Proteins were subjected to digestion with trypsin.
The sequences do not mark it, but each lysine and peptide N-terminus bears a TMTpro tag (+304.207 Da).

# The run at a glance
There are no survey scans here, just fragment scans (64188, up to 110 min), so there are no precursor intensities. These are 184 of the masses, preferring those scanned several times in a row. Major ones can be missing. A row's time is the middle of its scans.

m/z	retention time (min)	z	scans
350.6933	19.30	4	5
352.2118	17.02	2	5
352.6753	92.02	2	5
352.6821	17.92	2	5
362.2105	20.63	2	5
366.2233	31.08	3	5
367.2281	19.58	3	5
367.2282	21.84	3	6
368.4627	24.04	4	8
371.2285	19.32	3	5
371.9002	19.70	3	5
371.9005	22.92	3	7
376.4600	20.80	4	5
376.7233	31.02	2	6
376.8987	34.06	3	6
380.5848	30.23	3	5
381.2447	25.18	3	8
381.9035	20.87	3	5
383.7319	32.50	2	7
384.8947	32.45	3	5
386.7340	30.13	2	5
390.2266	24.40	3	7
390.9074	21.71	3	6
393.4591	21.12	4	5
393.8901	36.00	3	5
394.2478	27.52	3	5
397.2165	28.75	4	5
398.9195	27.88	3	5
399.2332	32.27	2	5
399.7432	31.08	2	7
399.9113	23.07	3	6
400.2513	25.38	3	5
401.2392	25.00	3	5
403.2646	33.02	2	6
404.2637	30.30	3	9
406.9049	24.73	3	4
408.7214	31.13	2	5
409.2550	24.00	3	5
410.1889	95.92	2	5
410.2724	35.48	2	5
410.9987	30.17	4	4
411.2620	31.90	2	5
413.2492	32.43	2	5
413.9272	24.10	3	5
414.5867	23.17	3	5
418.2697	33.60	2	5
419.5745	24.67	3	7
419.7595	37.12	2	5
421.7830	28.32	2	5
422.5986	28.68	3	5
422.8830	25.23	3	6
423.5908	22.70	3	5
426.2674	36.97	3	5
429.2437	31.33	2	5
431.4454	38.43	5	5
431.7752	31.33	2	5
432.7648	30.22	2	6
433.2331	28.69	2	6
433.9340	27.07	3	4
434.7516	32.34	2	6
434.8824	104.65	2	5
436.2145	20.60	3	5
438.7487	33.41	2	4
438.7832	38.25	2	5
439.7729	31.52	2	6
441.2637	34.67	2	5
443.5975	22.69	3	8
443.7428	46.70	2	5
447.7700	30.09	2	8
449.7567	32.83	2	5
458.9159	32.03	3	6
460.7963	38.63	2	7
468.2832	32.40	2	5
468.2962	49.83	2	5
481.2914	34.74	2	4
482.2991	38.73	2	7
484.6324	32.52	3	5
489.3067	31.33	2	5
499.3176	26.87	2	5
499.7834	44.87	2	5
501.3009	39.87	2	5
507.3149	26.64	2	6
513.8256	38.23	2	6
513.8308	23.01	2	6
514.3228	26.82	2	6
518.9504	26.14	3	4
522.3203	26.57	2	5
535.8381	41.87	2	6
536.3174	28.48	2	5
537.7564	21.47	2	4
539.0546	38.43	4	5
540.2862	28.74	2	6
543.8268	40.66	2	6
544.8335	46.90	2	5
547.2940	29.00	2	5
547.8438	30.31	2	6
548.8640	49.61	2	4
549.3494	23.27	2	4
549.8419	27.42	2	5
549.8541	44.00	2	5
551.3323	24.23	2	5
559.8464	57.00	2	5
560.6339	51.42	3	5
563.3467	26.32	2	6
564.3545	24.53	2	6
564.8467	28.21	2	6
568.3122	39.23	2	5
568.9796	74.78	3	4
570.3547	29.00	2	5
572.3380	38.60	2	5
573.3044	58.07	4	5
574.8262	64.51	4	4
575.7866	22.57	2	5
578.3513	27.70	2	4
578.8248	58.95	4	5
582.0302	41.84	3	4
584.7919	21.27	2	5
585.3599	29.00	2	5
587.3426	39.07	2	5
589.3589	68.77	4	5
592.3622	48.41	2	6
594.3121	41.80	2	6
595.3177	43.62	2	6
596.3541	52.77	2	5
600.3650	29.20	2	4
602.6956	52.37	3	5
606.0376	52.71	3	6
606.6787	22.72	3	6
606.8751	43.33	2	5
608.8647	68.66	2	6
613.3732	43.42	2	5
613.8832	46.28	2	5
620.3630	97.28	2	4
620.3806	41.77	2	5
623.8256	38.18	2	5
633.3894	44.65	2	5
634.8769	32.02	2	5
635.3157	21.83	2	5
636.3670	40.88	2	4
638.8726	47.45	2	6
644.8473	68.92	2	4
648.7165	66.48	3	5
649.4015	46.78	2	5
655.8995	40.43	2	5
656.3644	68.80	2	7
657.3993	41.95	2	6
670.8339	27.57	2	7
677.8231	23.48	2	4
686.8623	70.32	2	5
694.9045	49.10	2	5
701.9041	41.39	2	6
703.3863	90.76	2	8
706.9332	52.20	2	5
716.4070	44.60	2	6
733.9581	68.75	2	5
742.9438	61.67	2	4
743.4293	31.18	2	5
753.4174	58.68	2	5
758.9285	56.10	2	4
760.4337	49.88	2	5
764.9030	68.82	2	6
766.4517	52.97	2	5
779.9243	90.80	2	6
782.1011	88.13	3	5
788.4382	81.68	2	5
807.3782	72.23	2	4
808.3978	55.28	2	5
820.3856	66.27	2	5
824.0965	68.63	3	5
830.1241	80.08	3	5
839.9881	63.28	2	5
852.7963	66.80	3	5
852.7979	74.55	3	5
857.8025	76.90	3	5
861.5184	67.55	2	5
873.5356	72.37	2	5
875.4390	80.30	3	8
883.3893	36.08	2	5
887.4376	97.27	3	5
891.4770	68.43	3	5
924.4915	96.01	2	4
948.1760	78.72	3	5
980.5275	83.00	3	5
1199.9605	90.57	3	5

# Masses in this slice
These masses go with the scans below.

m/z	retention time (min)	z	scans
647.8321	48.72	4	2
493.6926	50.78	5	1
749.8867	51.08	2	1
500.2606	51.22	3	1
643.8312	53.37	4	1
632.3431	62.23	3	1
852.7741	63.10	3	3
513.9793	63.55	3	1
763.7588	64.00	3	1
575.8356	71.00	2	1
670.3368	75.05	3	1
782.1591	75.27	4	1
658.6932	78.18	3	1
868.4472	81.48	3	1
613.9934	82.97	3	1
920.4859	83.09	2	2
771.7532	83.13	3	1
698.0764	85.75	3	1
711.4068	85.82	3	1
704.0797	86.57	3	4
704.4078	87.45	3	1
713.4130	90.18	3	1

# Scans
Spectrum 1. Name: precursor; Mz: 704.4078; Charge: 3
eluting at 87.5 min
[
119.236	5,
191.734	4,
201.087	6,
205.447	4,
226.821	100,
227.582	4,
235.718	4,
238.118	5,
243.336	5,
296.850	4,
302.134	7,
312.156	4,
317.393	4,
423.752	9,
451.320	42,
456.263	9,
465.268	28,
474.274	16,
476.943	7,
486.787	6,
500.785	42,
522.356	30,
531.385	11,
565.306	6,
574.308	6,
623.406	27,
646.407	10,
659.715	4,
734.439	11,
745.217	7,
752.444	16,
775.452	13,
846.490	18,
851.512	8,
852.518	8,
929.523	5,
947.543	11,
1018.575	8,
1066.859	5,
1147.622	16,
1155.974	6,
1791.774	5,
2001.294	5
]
Top hit: LIDQ(deam)ATAEIVETAK
Conf.: confident, 99%
Marked peaks: int. Q(deam)A = 201.087, int. Q(deam)AT = 302.134, y1 = 451.320, y2 = 522.356, b2 = 531.385, y3 = 623.406, b3 = 646.407, y4-H2O = 734.439, y4 = 752.444, b4 = 775.452, b5 = 846.490, y5 = 851.512, y5+i = 852.518, b6-H2O = 929.523, b6 = 947.543, b7 = 1018.575, b8 = 1147.622

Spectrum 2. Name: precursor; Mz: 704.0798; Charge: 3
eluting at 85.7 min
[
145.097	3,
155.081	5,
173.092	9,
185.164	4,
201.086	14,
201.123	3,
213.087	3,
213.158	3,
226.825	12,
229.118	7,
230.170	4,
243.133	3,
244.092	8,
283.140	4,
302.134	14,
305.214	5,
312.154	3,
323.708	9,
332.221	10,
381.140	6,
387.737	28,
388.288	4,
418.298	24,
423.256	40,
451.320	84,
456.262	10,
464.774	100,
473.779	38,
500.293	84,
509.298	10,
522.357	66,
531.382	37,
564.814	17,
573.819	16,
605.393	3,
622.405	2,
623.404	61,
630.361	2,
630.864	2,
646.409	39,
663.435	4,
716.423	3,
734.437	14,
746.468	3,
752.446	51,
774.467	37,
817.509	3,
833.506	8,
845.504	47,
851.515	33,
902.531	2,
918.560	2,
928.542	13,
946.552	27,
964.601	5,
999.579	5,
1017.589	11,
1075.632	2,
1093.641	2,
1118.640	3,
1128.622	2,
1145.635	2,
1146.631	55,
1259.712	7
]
Compared with scan 1, the neutral mass is about 0.98 Da lighter. Recurring here: that scan's b2, b3, y1, y2, y3, y4 and y5. Moved by the same mass: that scan's b4 to 774.467, b5 to 845.504, b6 to 946.552, b7 to 1017.589, b8 to 1146.631.
Top hit: LIDQATAEIVETAK
Conf.: confident, 99%
Marked peaks: int. AT-CO = 145.097, int. AT-H2O = 155.081, int. AT = 173.092, int. IV-CO = 185.164, int. AE = 201.086, int. ID-CO = 201.123, int. IV = 213.158, int. ID = 229.118, int. EI = 243.133, int. DQ = 244.092, int. TAE = 302.134, intact tag = 305.214, b1 = 418.298, y1 = 451.320, y2 = 522.357, b2 = 531.382, y3-H2O = 605.393, y3 = 623.404, b3 = 646.409, y4-H2O = 734.437, a4 = 746.468, y4 = 752.446, b4 = 774.467, a5 = 817.509, y5-H2O = 833.506, b5 = 845.504, y5 = 851.515, a6 = 918.560, b6-H2O = 928.542, b6 = 946.552, y6 = 964.601, b7-H2O = 999.579, b7 = 1017.589, y7-H2O = 1075.632, y7 = 1093.641, a8 = 1118.640, b8-H2O = 1128.622, b8 = 1146.631, b9 = 1259.712

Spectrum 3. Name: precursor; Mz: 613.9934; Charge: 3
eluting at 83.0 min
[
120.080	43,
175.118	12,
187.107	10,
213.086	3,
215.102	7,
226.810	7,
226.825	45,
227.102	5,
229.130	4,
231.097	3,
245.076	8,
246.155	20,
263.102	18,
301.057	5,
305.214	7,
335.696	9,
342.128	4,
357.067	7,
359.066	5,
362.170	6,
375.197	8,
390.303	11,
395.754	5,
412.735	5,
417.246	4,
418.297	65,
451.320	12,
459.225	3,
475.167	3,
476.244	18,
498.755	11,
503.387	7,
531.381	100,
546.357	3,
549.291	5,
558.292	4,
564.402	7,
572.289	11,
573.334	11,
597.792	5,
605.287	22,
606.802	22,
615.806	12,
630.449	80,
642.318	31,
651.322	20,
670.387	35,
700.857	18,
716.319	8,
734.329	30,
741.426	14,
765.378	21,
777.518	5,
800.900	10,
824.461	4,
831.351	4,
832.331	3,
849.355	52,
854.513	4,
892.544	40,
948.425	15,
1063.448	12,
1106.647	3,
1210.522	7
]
Top hit: LIVFDVDEETEAR
Conf.: confident, 99%
Marked peaks: F immonium = 120.080, y1 = 175.118, int. DV-CO = 187.107, int. ET-H2O = 213.086, int. DV = 215.102, y2-NH3 = 229.130, int. ET = 231.097, int. DE = 245.076, y2 = 246.155, int. FD = 263.102, intact tag = 305.214, int. VFD = 362.170, y3 = 375.197, a1 = 390.303, b1 = 418.297, int. DEET = 475.167, y4 = 476.244, a2 = 503.387, b2 = 531.381, y5 = 605.287, b3 = 630.449, y6-H2O = 716.319, y6 = 734.329, b4 = 777.518, y7-H2O = 831.351, y7-NH3 = 832.331, y7 = 849.355, b5 = 892.544, y8 = 948.425, y9 = 1063.448, b7 = 1106.647, y10 = 1210.522

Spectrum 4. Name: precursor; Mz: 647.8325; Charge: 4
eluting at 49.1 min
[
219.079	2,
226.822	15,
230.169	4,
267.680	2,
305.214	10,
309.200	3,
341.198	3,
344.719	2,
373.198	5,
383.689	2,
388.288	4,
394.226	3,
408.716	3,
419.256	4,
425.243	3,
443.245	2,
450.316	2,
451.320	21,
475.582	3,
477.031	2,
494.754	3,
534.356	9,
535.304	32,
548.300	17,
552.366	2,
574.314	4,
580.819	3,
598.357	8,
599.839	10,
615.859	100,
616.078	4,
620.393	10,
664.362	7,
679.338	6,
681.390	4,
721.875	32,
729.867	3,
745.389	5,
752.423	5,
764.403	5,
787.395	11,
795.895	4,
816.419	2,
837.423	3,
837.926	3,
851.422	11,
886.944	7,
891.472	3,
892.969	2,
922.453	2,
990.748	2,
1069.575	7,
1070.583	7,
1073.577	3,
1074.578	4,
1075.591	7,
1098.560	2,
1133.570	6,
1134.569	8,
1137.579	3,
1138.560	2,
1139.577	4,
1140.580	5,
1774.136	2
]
Top hit: NEMSKEDMQAAM(ox)M(ox)K
Conf.: confident, 99%
Marked peaks: intact tag = 305.214, y3-CH4SO(2+) = 341.198, y3(2+) = 373.198, y4(2+) = 408.716, b1 = 419.256, y1 = 451.320, y2-CH4SO = 534.356, b2 = 548.300, y2 = 598.357, b5(2+) = 599.839, b6(2+) = 664.362, b3 = 679.338, y3-CH4SO = 681.390, b7(2+) = 721.875, y3 = 745.389, y4-CH4SO = 752.423, b8(2+) = 787.395, y4 = 816.419, b9(2+) = 851.422, b10(2+) = 886.944, b11(2+) = 922.453

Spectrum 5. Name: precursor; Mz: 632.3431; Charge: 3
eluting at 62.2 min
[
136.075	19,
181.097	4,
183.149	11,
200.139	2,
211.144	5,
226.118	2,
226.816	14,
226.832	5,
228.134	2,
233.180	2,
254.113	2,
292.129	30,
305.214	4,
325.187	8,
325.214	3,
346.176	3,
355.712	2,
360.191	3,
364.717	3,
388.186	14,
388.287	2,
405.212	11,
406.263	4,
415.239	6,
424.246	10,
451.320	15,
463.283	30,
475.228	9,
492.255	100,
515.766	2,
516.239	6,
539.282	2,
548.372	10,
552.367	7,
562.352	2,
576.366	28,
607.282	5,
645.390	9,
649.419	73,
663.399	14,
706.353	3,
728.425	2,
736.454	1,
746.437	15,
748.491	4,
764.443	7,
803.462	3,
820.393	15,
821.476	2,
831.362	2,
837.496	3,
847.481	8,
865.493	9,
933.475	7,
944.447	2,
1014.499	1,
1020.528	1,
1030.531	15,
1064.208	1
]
Top hit: TGISTTPINVDPGYR
Conf.: confident, 99%
Marked peaks: Y immonium = 136.075, int. PI-CO = 183.149, int. IN-CO = 200.139, int. PI = 211.144, int. IN = 228.134, intact tag = 305.214, int. PIN = 325.187, b1 = 406.263, b2 = 463.283, y4-NH3 = 475.228, y4 = 492.255, y9(2+) = 515.766, int. PINVD = 539.282, a3 = 548.372, b3 = 576.366, y5 = 607.282, b4-H2O = 645.390, b4 = 663.399, y6 = 706.353, a5 = 736.454, b5-H2O = 746.437, b5 = 764.443, y7 = 820.393, a6 = 837.496, b6-H2O = 847.481, b6 = 865.493, y8 = 933.475, y9 = 1030.531

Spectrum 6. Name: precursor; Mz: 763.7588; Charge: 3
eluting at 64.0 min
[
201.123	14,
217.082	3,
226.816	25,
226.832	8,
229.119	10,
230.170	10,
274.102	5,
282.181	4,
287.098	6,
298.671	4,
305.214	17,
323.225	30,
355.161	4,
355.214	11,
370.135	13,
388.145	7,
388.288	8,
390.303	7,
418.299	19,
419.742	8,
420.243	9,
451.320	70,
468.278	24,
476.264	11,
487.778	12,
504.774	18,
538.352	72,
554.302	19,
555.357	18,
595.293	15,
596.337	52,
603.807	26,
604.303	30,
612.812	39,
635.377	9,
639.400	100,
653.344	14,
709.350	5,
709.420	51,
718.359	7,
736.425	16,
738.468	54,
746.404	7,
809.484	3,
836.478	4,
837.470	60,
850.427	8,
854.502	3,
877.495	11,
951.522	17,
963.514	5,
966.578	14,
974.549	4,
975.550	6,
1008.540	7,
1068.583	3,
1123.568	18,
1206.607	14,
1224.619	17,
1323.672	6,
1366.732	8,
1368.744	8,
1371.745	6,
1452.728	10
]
Top hit: YQLQNGDTVEVVTSK
Conf.: confident, 99%
Marked peaks: int. TV = 201.123, int. DT = 217.082, int. VE = 229.119, int. GDT = 274.102, int. NGD = 287.098, intact tag = 305.214, int. NGDT = 388.145, y1 = 451.320, b1 = 468.278, y2 = 538.352, b2 = 596.337, y3 = 639.400, b3 = 709.420, y4 = 738.468, b5 = 951.522, y6 = 966.578, b6 = 1008.540, b7 = 1123.568, b8-H2O = 1206.607, b8 = 1224.619, b10 = 1452.728

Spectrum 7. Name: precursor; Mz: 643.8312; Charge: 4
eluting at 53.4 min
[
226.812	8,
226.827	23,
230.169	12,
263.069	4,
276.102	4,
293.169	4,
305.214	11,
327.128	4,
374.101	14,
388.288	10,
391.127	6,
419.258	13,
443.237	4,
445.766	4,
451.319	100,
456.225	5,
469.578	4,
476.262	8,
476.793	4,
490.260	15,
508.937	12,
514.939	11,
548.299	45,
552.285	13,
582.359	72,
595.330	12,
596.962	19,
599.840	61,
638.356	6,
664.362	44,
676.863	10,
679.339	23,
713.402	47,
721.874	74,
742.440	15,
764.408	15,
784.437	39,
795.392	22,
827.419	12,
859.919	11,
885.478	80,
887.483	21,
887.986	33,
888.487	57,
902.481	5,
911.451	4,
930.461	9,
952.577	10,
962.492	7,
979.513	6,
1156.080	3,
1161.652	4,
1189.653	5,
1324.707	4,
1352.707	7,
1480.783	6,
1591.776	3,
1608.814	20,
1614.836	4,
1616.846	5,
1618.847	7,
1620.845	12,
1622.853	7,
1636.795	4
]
Against scan 4, this peptide measures about 16.01 Da lighter. The peaks in common include that scan's b1, b2, b3, b5(2+), b6(2+), b7(2+) and y1. Shifted by that mass: scan 4's y2 to 582.359.
Top hit: NEMSKEDM(ox)QAAMMK
Conf.: confident, 99%
Marked peaks: int. DM(ox) = 263.069, int. M(ox)Q = 276.102, intact tag = 305.214, int. DM(ox)Q = 391.127, b1 = 419.258, y1 = 451.319, b2 = 548.299, y2 = 582.359, b5(2+) = 599.840, b6(2+) = 664.362, b3 = 679.339, y3 = 713.402, b7(2+) = 721.874, int. SKED = 764.408, y4 = 784.437, b8(2+) = 795.392, b11(2+) = 930.461

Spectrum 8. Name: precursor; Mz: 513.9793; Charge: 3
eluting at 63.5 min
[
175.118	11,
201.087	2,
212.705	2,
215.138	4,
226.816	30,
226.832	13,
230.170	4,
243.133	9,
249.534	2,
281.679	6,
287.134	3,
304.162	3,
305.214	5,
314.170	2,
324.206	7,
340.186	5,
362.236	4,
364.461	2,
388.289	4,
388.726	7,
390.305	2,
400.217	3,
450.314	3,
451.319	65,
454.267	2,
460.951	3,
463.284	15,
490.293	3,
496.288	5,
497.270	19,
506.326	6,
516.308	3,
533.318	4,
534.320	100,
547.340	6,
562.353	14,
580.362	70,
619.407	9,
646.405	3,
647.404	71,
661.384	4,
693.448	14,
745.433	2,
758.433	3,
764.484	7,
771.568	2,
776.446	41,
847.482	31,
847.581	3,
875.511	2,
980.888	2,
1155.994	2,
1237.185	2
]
Top hit: GTAIEALEK
Conf.: confident, 99%
Marked peaks: int. EA = 201.087, int. IE-CO = 215.138, int. IE = 243.133, y2-H2O(2+) = 281.679, intact tag = 305.214, int. AIE = 314.170, b1 = 362.236, y1 = 451.319, b2 = 463.284, a3 = 506.326, b3-H2O = 516.308, b3 = 534.320, y2-H2O = 562.353, y2 = 580.362, a4 = 619.407, b4 = 647.404, y3 = 693.448, b5-H2O = 758.433, y4 = 764.484, b5 = 776.446, b6 = 847.482, y5-H2O = 875.511

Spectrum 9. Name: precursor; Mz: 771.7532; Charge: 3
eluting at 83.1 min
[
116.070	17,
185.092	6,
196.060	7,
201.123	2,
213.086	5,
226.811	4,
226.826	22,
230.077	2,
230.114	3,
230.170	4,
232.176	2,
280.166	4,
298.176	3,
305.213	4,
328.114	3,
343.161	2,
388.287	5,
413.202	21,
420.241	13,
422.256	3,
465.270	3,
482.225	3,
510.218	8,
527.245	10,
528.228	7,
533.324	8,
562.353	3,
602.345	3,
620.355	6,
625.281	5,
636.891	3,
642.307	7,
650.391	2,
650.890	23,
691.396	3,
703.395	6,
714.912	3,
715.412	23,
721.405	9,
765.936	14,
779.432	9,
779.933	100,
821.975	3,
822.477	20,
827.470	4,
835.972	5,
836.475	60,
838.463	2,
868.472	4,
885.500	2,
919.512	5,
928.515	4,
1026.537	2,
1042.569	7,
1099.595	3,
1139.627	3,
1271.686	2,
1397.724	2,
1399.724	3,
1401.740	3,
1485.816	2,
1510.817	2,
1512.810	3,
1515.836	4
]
Top hit: DISTFKEELPSLDNP
Conf.: confident, 99%
Marked peaks: y1 = 116.070, int. PS = 185.092, int. IS = 201.123, y2-NH3 = 213.086, int. DN = 230.077, y2 = 230.114, int. LPS-H2O = 280.166, int. LPS = 298.176, intact tag = 305.213, y3-NH3 = 328.114, int. LDN = 343.161, int. PSLD = 413.202, b1 = 420.241, y5-H2O = 527.245, y5-NH3 = 528.228, b2 = 533.324, int. KE = 562.353, b3-H2O = 602.345, b3 = 620.355, y6-NH3 = 625.281, y6 = 642.307, b6(2+) = 650.890, int. KEE = 691.396, b4-H2O = 703.395, b7(2+) = 715.412, b4 = 721.405, b8(2+) = 779.933, b9-H2O(2+) = 827.470, b9(2+) = 836.475, int. FKEE = 838.463, b5 = 868.472, b11-H2O(2+) = 919.512, b11(2+) = 928.515, b13(2+) = 1042.569, b14(2+) = 1099.595

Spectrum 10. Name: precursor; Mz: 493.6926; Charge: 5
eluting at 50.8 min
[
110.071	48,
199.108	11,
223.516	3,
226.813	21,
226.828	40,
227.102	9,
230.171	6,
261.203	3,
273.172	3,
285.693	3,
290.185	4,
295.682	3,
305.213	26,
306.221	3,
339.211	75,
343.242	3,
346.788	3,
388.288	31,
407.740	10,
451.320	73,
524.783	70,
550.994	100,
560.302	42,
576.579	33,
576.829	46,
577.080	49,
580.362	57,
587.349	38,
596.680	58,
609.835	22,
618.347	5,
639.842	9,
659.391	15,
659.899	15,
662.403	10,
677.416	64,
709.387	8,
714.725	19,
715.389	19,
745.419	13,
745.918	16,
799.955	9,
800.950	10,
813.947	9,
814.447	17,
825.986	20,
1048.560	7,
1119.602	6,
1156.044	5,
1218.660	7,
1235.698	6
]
Top hit: RETLEDAVKHPEK
Conf.: confident, 99%
Marked peaks: H immonium = 110.071, int. PE-CO = 199.108, int. PE = 227.102, b2(2+) = 295.682, intact tag = 305.213, y3(2+) = 339.211, y4(2+) = 407.740, y1 = 451.320, b6(2+) = 524.783, b9(3+) = 550.994, b7(2+) = 560.302, y2 = 580.362, b10(3+) = 596.680, b8(2+) = 609.835, y3 = 677.416, b9(2+) = 825.986, b6 = 1048.560, b7 = 1119.602, b8 = 1218.660

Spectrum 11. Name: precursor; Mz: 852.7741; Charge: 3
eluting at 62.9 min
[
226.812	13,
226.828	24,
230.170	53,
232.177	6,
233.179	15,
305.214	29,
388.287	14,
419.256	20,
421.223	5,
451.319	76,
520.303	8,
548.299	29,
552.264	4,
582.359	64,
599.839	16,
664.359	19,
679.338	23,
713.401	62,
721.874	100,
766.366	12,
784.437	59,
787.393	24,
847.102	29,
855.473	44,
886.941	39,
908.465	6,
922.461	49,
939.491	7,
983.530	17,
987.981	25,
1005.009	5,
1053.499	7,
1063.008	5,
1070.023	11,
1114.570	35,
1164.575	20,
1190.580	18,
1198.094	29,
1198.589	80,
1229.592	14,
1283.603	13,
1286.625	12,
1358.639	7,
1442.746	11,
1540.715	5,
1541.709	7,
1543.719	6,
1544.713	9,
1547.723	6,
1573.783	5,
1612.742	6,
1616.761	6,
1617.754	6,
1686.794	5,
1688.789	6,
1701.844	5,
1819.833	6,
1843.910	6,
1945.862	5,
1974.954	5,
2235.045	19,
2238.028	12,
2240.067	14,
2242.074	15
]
Relative to scan 7, the neutral mass is about 16.00 Da lighter. Shared peaks include that scan's b3, b5(2+), b6(2+), b7(2+), y1, y2, y3 and y4. Moved by the same mass, divided by the ion's charge: scan 7's b8(2+) to 787.393, b11(2+) to 922.461.
Top hit: NEMSKEDMQAAMMK
Conf.: confident, 99%
Marked peaks: intact tag = 305.214, b1 = 419.256, y1 = 451.319, a2 = 520.303, b2 = 548.299, y2 = 582.359, b5(2+) = 599.839, b6(2+) = 664.359, b3 = 679.338, y3 = 713.401, b7(2+) = 721.874, b4 = 766.366, y4 = 784.437, b8(2+) = 787.393, p-NH3(3+) = 847.102, y5 = 855.473, b10(2+) = 886.941, b11(2+) = 922.461, y11(2+) = 939.491, y6 = 983.530, b12(2+) = 987.981, y12(2+) = 1005.009, b13(2+) = 1053.499, y7 = 1114.570, y8 = 1229.592, y9 = 1358.639, b7 = 1442.746, b8 = 1573.783, b9 = 1701.844, b11 = 1843.910, b12 = 1974.954

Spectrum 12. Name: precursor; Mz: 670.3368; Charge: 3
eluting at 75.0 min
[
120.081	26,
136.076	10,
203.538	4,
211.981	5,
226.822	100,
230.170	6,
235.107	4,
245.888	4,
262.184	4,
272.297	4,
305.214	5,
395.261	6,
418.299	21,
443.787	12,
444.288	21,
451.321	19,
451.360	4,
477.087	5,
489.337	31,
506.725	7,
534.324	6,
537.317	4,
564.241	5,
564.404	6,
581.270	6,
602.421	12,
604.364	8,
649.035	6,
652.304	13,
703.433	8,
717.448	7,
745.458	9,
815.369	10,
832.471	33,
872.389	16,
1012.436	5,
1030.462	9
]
Top hit: IAIDDFGTGYANYER
Conf.: confident, 99%
Marked peaks: F immonium = 120.081, Y immonium = 136.076, int. YA = 235.107, intact tag = 305.214, b1 = 418.299, b2 = 489.337, y9-H2O(2+) = 506.725, y4-NH3 = 564.241, y4 = 581.270, b3 = 602.421, y5 = 652.304, b4 = 717.448, y6 = 815.369, b5 = 832.471, y7 = 872.389, y9 = 1030.462

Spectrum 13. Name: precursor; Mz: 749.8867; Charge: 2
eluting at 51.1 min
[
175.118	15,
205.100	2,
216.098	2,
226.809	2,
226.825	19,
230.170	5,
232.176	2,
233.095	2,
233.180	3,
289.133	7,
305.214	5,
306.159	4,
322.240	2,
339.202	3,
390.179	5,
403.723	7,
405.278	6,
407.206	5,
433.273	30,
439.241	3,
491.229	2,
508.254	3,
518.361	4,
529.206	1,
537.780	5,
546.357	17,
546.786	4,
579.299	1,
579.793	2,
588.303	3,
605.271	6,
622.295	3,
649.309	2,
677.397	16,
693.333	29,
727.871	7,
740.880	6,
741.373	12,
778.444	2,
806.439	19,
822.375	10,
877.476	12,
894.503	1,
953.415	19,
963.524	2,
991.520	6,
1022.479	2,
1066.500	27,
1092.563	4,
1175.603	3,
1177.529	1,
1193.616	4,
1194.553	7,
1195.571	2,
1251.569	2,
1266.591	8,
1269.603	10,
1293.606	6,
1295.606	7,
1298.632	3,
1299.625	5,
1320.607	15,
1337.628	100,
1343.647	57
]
Top hit: QLMEANTTMR
Conf.: confident, 99%
Marked peaks: y1 = 175.118, int. TM-CO = 205.100, int. NT = 216.098, int. TM = 233.095, y2-NH3 = 289.133, intact tag = 305.214, y2 = 306.159, y3-NH3 = 390.179, a1 = 405.278, y3 = 407.206, b1 = 433.273, y4-NH3 = 491.229, y4 = 508.254, a2 = 518.361, b2 = 546.357, y5-NH3 = 605.271, y5 = 622.295, b3 = 677.397, y6 = 693.333, p-H2O(2+) = 740.880, p-NH3(2+) = 741.373, a4 = 778.444, b4 = 806.439, y7 = 822.375, b5 = 877.476, y8 = 953.415, a6 = 963.524, b6 = 991.520, y9 = 1066.500, b7 = 1092.563, b8-H2O = 1175.603, b8 = 1193.616

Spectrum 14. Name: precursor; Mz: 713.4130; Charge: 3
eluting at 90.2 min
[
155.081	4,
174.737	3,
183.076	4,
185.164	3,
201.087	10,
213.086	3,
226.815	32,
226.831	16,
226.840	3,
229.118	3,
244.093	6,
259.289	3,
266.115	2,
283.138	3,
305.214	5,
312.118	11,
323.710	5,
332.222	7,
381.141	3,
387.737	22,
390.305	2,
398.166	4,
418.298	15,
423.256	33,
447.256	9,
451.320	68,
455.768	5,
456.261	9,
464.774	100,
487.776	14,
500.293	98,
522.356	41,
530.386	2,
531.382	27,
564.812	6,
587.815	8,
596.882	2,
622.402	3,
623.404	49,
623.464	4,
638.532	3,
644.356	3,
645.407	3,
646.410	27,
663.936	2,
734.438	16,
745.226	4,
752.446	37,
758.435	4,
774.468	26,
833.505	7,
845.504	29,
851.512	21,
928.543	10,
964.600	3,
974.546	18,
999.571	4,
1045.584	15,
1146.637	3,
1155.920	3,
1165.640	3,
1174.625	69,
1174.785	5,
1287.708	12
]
Relative to scan 2, the neutral mass is about 28.00 Da heavier. Recurring here: scan 2's b4, b5, y1, y2, y3, y4, y5 and y6. Shifted by that mass: that scan's b6 to 974.546, b7 to 1045.584, b8 to 1174.625, b9 to 1287.708.
Top hit: LIDQAT(fo)AEIVETAK
Conf.: probable, 90%
Marked peaks: int. AT(fo)-H2O = 183.076, int. AT(fo) = 201.087, int. ID = 229.118, int. DQ = 244.093, intact tag = 305.214, a1 = 390.305, b1 = 418.298, y1 = 451.320, y2 = 522.356, b2 = 531.382, y3 = 623.404, b3 = 646.410, y4-H2O = 734.438, y4 = 752.446, b4 = 774.468, y5-H2O = 833.505, b5 = 845.504, y5 = 851.512, y6 = 964.600, b6 = 974.546, b7 = 1045.584, a8 = 1146.637, b8 = 1174.625, b9 = 1287.708

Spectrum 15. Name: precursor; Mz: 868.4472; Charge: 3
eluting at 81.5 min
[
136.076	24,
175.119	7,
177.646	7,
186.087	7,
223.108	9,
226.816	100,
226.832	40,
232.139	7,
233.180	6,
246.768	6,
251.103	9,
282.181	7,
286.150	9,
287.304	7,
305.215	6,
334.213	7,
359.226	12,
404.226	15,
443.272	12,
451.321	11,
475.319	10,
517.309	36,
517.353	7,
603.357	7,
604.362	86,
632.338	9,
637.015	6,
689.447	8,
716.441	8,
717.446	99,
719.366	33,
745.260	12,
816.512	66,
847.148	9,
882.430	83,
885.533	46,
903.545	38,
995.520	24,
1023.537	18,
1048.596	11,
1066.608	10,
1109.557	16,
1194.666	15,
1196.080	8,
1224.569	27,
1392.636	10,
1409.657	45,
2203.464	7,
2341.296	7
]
Top hit: GIEIVSYQGQDNIYSDLTAGR
Conf.: confident, 99%
Marked peaks: Y immonium = 136.076, y1 = 175.119, int. QG = 186.087, int. SY-CO = 223.108, y2 = 232.139, int. SY = 251.103, y3-NH3 = 286.150, intact tag = 305.215, y4 = 404.226, b2 = 475.319, y5 = 517.309, b3 = 604.362, y6 = 632.338, a4 = 689.447, b4 = 717.446, y7 = 719.366, b5 = 816.512, y8 = 882.430, b6-H2O = 885.533, b6 = 903.545, y9 = 995.520, b7-H2O = 1048.596, b7 = 1066.608, y10 = 1109.557, b8 = 1194.666, y13-NH3 = 1392.636, y13 = 1409.657

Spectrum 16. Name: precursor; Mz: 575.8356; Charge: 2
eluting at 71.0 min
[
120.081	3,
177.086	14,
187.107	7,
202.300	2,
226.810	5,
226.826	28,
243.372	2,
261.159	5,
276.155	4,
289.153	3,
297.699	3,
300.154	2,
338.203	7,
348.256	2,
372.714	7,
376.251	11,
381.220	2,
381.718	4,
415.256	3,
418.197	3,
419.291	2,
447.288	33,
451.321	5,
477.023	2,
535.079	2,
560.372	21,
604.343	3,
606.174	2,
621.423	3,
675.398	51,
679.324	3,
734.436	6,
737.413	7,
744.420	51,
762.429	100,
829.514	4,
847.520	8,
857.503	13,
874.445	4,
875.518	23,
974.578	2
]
Top hit: AAIDSIVSA
Conf.: confident, 99%
Marked peaks: y2 = 177.086, int. VS = 187.107, y3 = 276.155, int. AID = 300.154, a1 = 348.256, b1 = 376.251, a2 = 419.291, b2 = 447.288, b3 = 560.372, b4 = 675.398, a5 = 734.436, b5-H2O = 744.420, b5 = 762.429, a6 = 847.520, b6-H2O = 857.503, b6 = 875.518, b7 = 974.578

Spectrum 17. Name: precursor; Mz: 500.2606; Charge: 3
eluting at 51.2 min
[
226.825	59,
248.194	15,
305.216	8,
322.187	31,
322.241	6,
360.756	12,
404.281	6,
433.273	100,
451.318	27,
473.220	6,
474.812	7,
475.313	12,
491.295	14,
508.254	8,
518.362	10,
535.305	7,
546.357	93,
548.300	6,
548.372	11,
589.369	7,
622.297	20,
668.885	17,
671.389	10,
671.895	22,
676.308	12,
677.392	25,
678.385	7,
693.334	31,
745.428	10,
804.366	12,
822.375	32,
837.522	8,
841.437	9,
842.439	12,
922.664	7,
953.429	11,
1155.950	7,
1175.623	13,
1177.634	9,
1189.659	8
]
The same neutral mass as scan 13, at another charge and at about the same time. Recurring here: scan 13's b1, b2, b3, y4, y5, y6 and y7.
Top hit: QLMEANTTMR
Conf.: confident, 99%
Marked peaks: intact tag = 305.216, b1 = 433.273, y4 = 508.254, a2 = 518.362, b2 = 546.357, y5 = 622.297, y6-NH3 = 676.308, b3 = 677.392, y6 = 693.334, y7-H2O = 804.366, y7 = 822.375

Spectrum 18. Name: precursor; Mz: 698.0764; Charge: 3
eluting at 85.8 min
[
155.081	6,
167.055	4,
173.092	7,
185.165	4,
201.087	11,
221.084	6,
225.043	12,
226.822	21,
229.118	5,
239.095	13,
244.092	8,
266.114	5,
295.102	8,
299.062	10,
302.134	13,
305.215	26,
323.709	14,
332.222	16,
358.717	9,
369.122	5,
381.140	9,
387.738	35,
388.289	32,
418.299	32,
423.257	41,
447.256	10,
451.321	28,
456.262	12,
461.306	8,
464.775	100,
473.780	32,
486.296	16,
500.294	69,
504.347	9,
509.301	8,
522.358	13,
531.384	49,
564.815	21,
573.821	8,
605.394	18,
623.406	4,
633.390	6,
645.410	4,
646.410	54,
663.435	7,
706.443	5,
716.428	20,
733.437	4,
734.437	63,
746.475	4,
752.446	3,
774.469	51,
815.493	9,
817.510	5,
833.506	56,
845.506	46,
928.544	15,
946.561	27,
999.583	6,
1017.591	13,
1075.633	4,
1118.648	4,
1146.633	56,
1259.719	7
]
Top hit: unassigned

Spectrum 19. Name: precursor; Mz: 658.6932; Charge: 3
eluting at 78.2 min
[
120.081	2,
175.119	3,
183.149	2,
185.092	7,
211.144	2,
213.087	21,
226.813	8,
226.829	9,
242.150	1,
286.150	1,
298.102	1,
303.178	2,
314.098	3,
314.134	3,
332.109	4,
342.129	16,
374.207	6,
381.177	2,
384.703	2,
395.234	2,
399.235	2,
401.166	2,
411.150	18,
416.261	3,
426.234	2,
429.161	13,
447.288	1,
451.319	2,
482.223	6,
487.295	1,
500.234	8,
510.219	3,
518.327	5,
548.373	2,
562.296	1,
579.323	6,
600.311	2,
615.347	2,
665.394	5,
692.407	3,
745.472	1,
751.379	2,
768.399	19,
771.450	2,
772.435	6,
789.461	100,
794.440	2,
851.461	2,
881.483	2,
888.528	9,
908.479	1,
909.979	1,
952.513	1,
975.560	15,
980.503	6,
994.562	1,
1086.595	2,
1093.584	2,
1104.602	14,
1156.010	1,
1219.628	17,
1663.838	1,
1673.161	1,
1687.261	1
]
Top hit: AAAFEGELIPASQID(-h2o)R
Conf.: unlikely, 20%
Also possible: AAAFEGELIPAS(-h2o)QIDR [unlikely, 15%]
Marked peaks (top candidate): F immonium = 120.081, y1 = 175.119, y7(2+) = 384.703, b2 = 447.288, b3 = 518.327, y5 = 600.311, b4 = 665.394, y7-NH3 = 751.379, y7 = 768.399, b5 = 794.440, b6 = 851.461, y8 = 881.483, b7 = 980.503, y9 = 994.562, b8 = 1093.584

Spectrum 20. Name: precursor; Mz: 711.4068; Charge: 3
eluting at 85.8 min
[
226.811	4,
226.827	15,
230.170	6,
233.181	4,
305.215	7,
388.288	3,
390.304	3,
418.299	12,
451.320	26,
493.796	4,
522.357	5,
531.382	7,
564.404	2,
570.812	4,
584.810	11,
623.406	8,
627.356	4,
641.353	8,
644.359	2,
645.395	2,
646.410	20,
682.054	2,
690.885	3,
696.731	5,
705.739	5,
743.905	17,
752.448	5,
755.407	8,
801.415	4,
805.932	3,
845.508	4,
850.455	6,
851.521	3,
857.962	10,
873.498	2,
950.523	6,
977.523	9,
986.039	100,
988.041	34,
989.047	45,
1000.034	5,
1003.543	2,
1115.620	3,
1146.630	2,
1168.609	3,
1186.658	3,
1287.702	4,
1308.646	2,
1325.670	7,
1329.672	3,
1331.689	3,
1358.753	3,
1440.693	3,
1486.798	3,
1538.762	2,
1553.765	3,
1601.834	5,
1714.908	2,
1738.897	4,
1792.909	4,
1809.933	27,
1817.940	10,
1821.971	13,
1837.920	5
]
Relative to scan 2, this peptide measures about 21.98 Da heavier. The peaks in common include scan 2's b2, b3, b5, y1, y2, y3, y4 and y5. Moved by the same mass: that scan's b8 to 1168.609, y7 to 1115.620.
Top hit: LIDQATAEIVETAK plus a sodium ion in place of a proton (+21.982 Da), site not determined
Conf.: probable, 90%
Marked peaks: intact tag = 305.215, a1 = 390.304, b1 = 418.299, y1 = 451.320, y2 = 522.357, b2 = 531.382, y3 = 623.406, y9(2+) = 644.359, b3 = 646.410, p-NH3(3+) = 705.739, y11(2+) = 743.905, y4 = 752.448, y12(2+) = 801.415, b5 = 845.508, y5 = 851.521, y13(2+) = 857.962, y7 = 1115.620, b8 = 1168.609, y8 = 1186.658, y9 = 1287.702, y10 = 1358.753, y11 = 1486.798, y12 = 1601.834, y13 = 1714.908

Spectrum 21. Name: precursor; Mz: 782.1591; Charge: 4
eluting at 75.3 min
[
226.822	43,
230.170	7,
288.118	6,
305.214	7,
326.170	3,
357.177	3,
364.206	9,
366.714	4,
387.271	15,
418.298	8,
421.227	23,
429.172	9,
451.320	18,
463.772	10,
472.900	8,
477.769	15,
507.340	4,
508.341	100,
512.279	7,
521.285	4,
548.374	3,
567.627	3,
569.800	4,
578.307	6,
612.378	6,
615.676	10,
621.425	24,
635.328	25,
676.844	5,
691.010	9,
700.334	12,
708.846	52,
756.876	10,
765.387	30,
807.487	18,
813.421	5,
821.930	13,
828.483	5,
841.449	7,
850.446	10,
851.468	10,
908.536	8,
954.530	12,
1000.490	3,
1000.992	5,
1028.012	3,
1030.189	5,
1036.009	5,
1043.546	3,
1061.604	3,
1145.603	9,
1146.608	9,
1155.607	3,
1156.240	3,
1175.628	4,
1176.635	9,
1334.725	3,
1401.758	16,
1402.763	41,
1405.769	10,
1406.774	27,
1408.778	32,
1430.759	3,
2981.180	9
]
Top hit: GHLDNISNNM(ox)LLGADNAFTGEIGK
Conf.: confident, 99%
Marked peaks: int. TGE = 288.118, intact tag = 305.214, int. LGAD = 357.177, b4(2+) = 364.206, b5(2+) = 421.227, y1 = 451.320, b6(2+) = 477.769, y2 = 508.341, b7-H2O(2+) = 512.279, b7(2+) = 521.285, b8(2+) = 578.307, b3 = 612.378, y3 = 621.425, b9(2+) = 635.328, b10-NH3(2+) = 700.334, b10(2+) = 708.846, b11-NH3(2+) = 756.876, b11(2+) = 765.387, y5 = 807.487, b12-NH3(2+) = 813.421, b12(2+) = 821.930, b5 = 841.449, b13(2+) = 850.446, y6 = 908.536, b6 = 954.530, b16(2+) = 1000.490, b16(2+)+i = 1000.992, b17(2+) = 1036.009, b8 = 1155.607

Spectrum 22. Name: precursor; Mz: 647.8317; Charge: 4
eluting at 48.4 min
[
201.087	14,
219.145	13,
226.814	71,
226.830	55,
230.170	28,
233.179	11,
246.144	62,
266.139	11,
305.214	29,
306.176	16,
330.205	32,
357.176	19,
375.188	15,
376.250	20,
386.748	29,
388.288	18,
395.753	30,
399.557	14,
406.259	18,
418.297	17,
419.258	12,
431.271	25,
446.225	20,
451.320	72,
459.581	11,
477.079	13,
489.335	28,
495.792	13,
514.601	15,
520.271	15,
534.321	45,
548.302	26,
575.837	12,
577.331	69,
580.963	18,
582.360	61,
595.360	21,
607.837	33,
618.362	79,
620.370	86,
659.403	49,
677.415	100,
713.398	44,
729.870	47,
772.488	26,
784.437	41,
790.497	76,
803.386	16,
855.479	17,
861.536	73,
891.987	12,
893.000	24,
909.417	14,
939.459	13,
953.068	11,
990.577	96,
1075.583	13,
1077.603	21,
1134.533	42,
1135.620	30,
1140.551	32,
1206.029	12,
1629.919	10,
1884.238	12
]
Same precursor as scan 4. A modification may sit on another residue here, which would move the fragments between the two sites. Shared peaks include scan 4's b1, b2 and y1.
Top hit: NEM(ox)SKEDM(ox)QAAMMK
Conf.: confident, 99%
Marked peaks: intact tag = 305.214, b1 = 419.258, y1 = 451.320, b2 = 548.302, y2 = 582.360, b5(2+) = 607.837, y3 = 713.398, b7(2+) = 729.870, y4 = 784.437, b8(2+) = 803.386, y5 = 855.479

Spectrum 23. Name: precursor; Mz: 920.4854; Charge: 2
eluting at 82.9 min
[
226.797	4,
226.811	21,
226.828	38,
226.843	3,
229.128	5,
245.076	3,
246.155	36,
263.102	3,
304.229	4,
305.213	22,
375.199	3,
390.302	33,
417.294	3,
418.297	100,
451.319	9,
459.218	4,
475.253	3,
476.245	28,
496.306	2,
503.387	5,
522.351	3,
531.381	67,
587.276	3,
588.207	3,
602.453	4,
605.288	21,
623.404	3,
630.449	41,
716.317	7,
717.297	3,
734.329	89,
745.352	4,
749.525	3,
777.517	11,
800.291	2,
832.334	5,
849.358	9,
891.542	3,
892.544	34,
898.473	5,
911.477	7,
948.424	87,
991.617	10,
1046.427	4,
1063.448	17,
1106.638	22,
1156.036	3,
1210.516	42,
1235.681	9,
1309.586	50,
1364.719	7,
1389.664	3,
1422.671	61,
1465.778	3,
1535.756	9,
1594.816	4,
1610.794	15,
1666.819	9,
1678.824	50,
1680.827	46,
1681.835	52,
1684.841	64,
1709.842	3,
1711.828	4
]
The same neutral mass as scan 3, in a different charge state and at about the same time. The peaks in common include scan 3's y3, y4, y5, y6, y7, y8, y9 and y10.
Top hit: LIVFDVDEETEAR
Conf.: confident, 99%
Marked peaks: y2-NH3 = 229.128, int. DE = 245.076, y2 = 246.155, int. FD = 263.102, intact tag = 305.213, y3 = 375.199, a1 = 390.302, b1 = 418.297, y4-NH3 = 459.218, int. IVFD = 475.253, y4 = 476.245, a2 = 503.387, b2 = 531.381, y5-H2O = 587.276, a3 = 602.453, y5 = 605.288, b3 = 630.449, y6-H2O = 716.317, y6-NH3 = 717.297, y6 = 734.329, a4 = 749.525, b4 = 777.517, y7-NH3 = 832.334, y7 = 849.358, b5 = 892.544, p-H2O(2+) = 911.477, y8 = 948.424, b6 = 991.617, y9-NH3 = 1046.427, y9 = 1063.448, b7 = 1106.638, y10 = 1210.516, b8 = 1235.681, y11 = 1309.586, b9 = 1364.719, y12 = 1422.671, b10 = 1465.778, b11 = 1594.816

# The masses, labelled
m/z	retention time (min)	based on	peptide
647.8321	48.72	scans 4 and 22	NEMSKEDMQAAM(ox)M(ox)K
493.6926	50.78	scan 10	RETLEDAVKHPEK
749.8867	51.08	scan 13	QLMEANTTMR
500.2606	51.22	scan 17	QLMEANTTMR
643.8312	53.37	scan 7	NEMSKEDM(ox)QAAMMK
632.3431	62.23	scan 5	TGISTTPINVDPGYR
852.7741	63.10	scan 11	NEMSKEDMQAAMMK
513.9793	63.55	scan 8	GTAIEALEK
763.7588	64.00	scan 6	YQLQNGDTVEVVTSK
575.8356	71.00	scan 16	AAIDSIVSA
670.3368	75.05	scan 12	IAIDDFGTGYANYER
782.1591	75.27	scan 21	GHLDNISNNM(ox)LLGADNAFTGEIGK
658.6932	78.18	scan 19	AAAFEGELIPASQID(-h2o)R (only a guess)
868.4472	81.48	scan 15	GIEIVSYQGQDNIYSDLTAGR
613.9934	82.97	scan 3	LIVFDVDEETEAR
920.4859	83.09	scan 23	LIVFDVDEETEAR
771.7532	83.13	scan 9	DISTFKEELPSLDNP
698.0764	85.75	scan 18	unknown
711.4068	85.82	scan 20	LIDQATAEIVETAK with a sodium ion in place of a proton (+21.982 Da); the site is not settled
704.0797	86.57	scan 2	LIDQATAEIVETAK
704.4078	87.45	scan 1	LIDQ(deam)ATAEIVETAK
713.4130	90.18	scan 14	LIDQAT(fo)AEIVETAK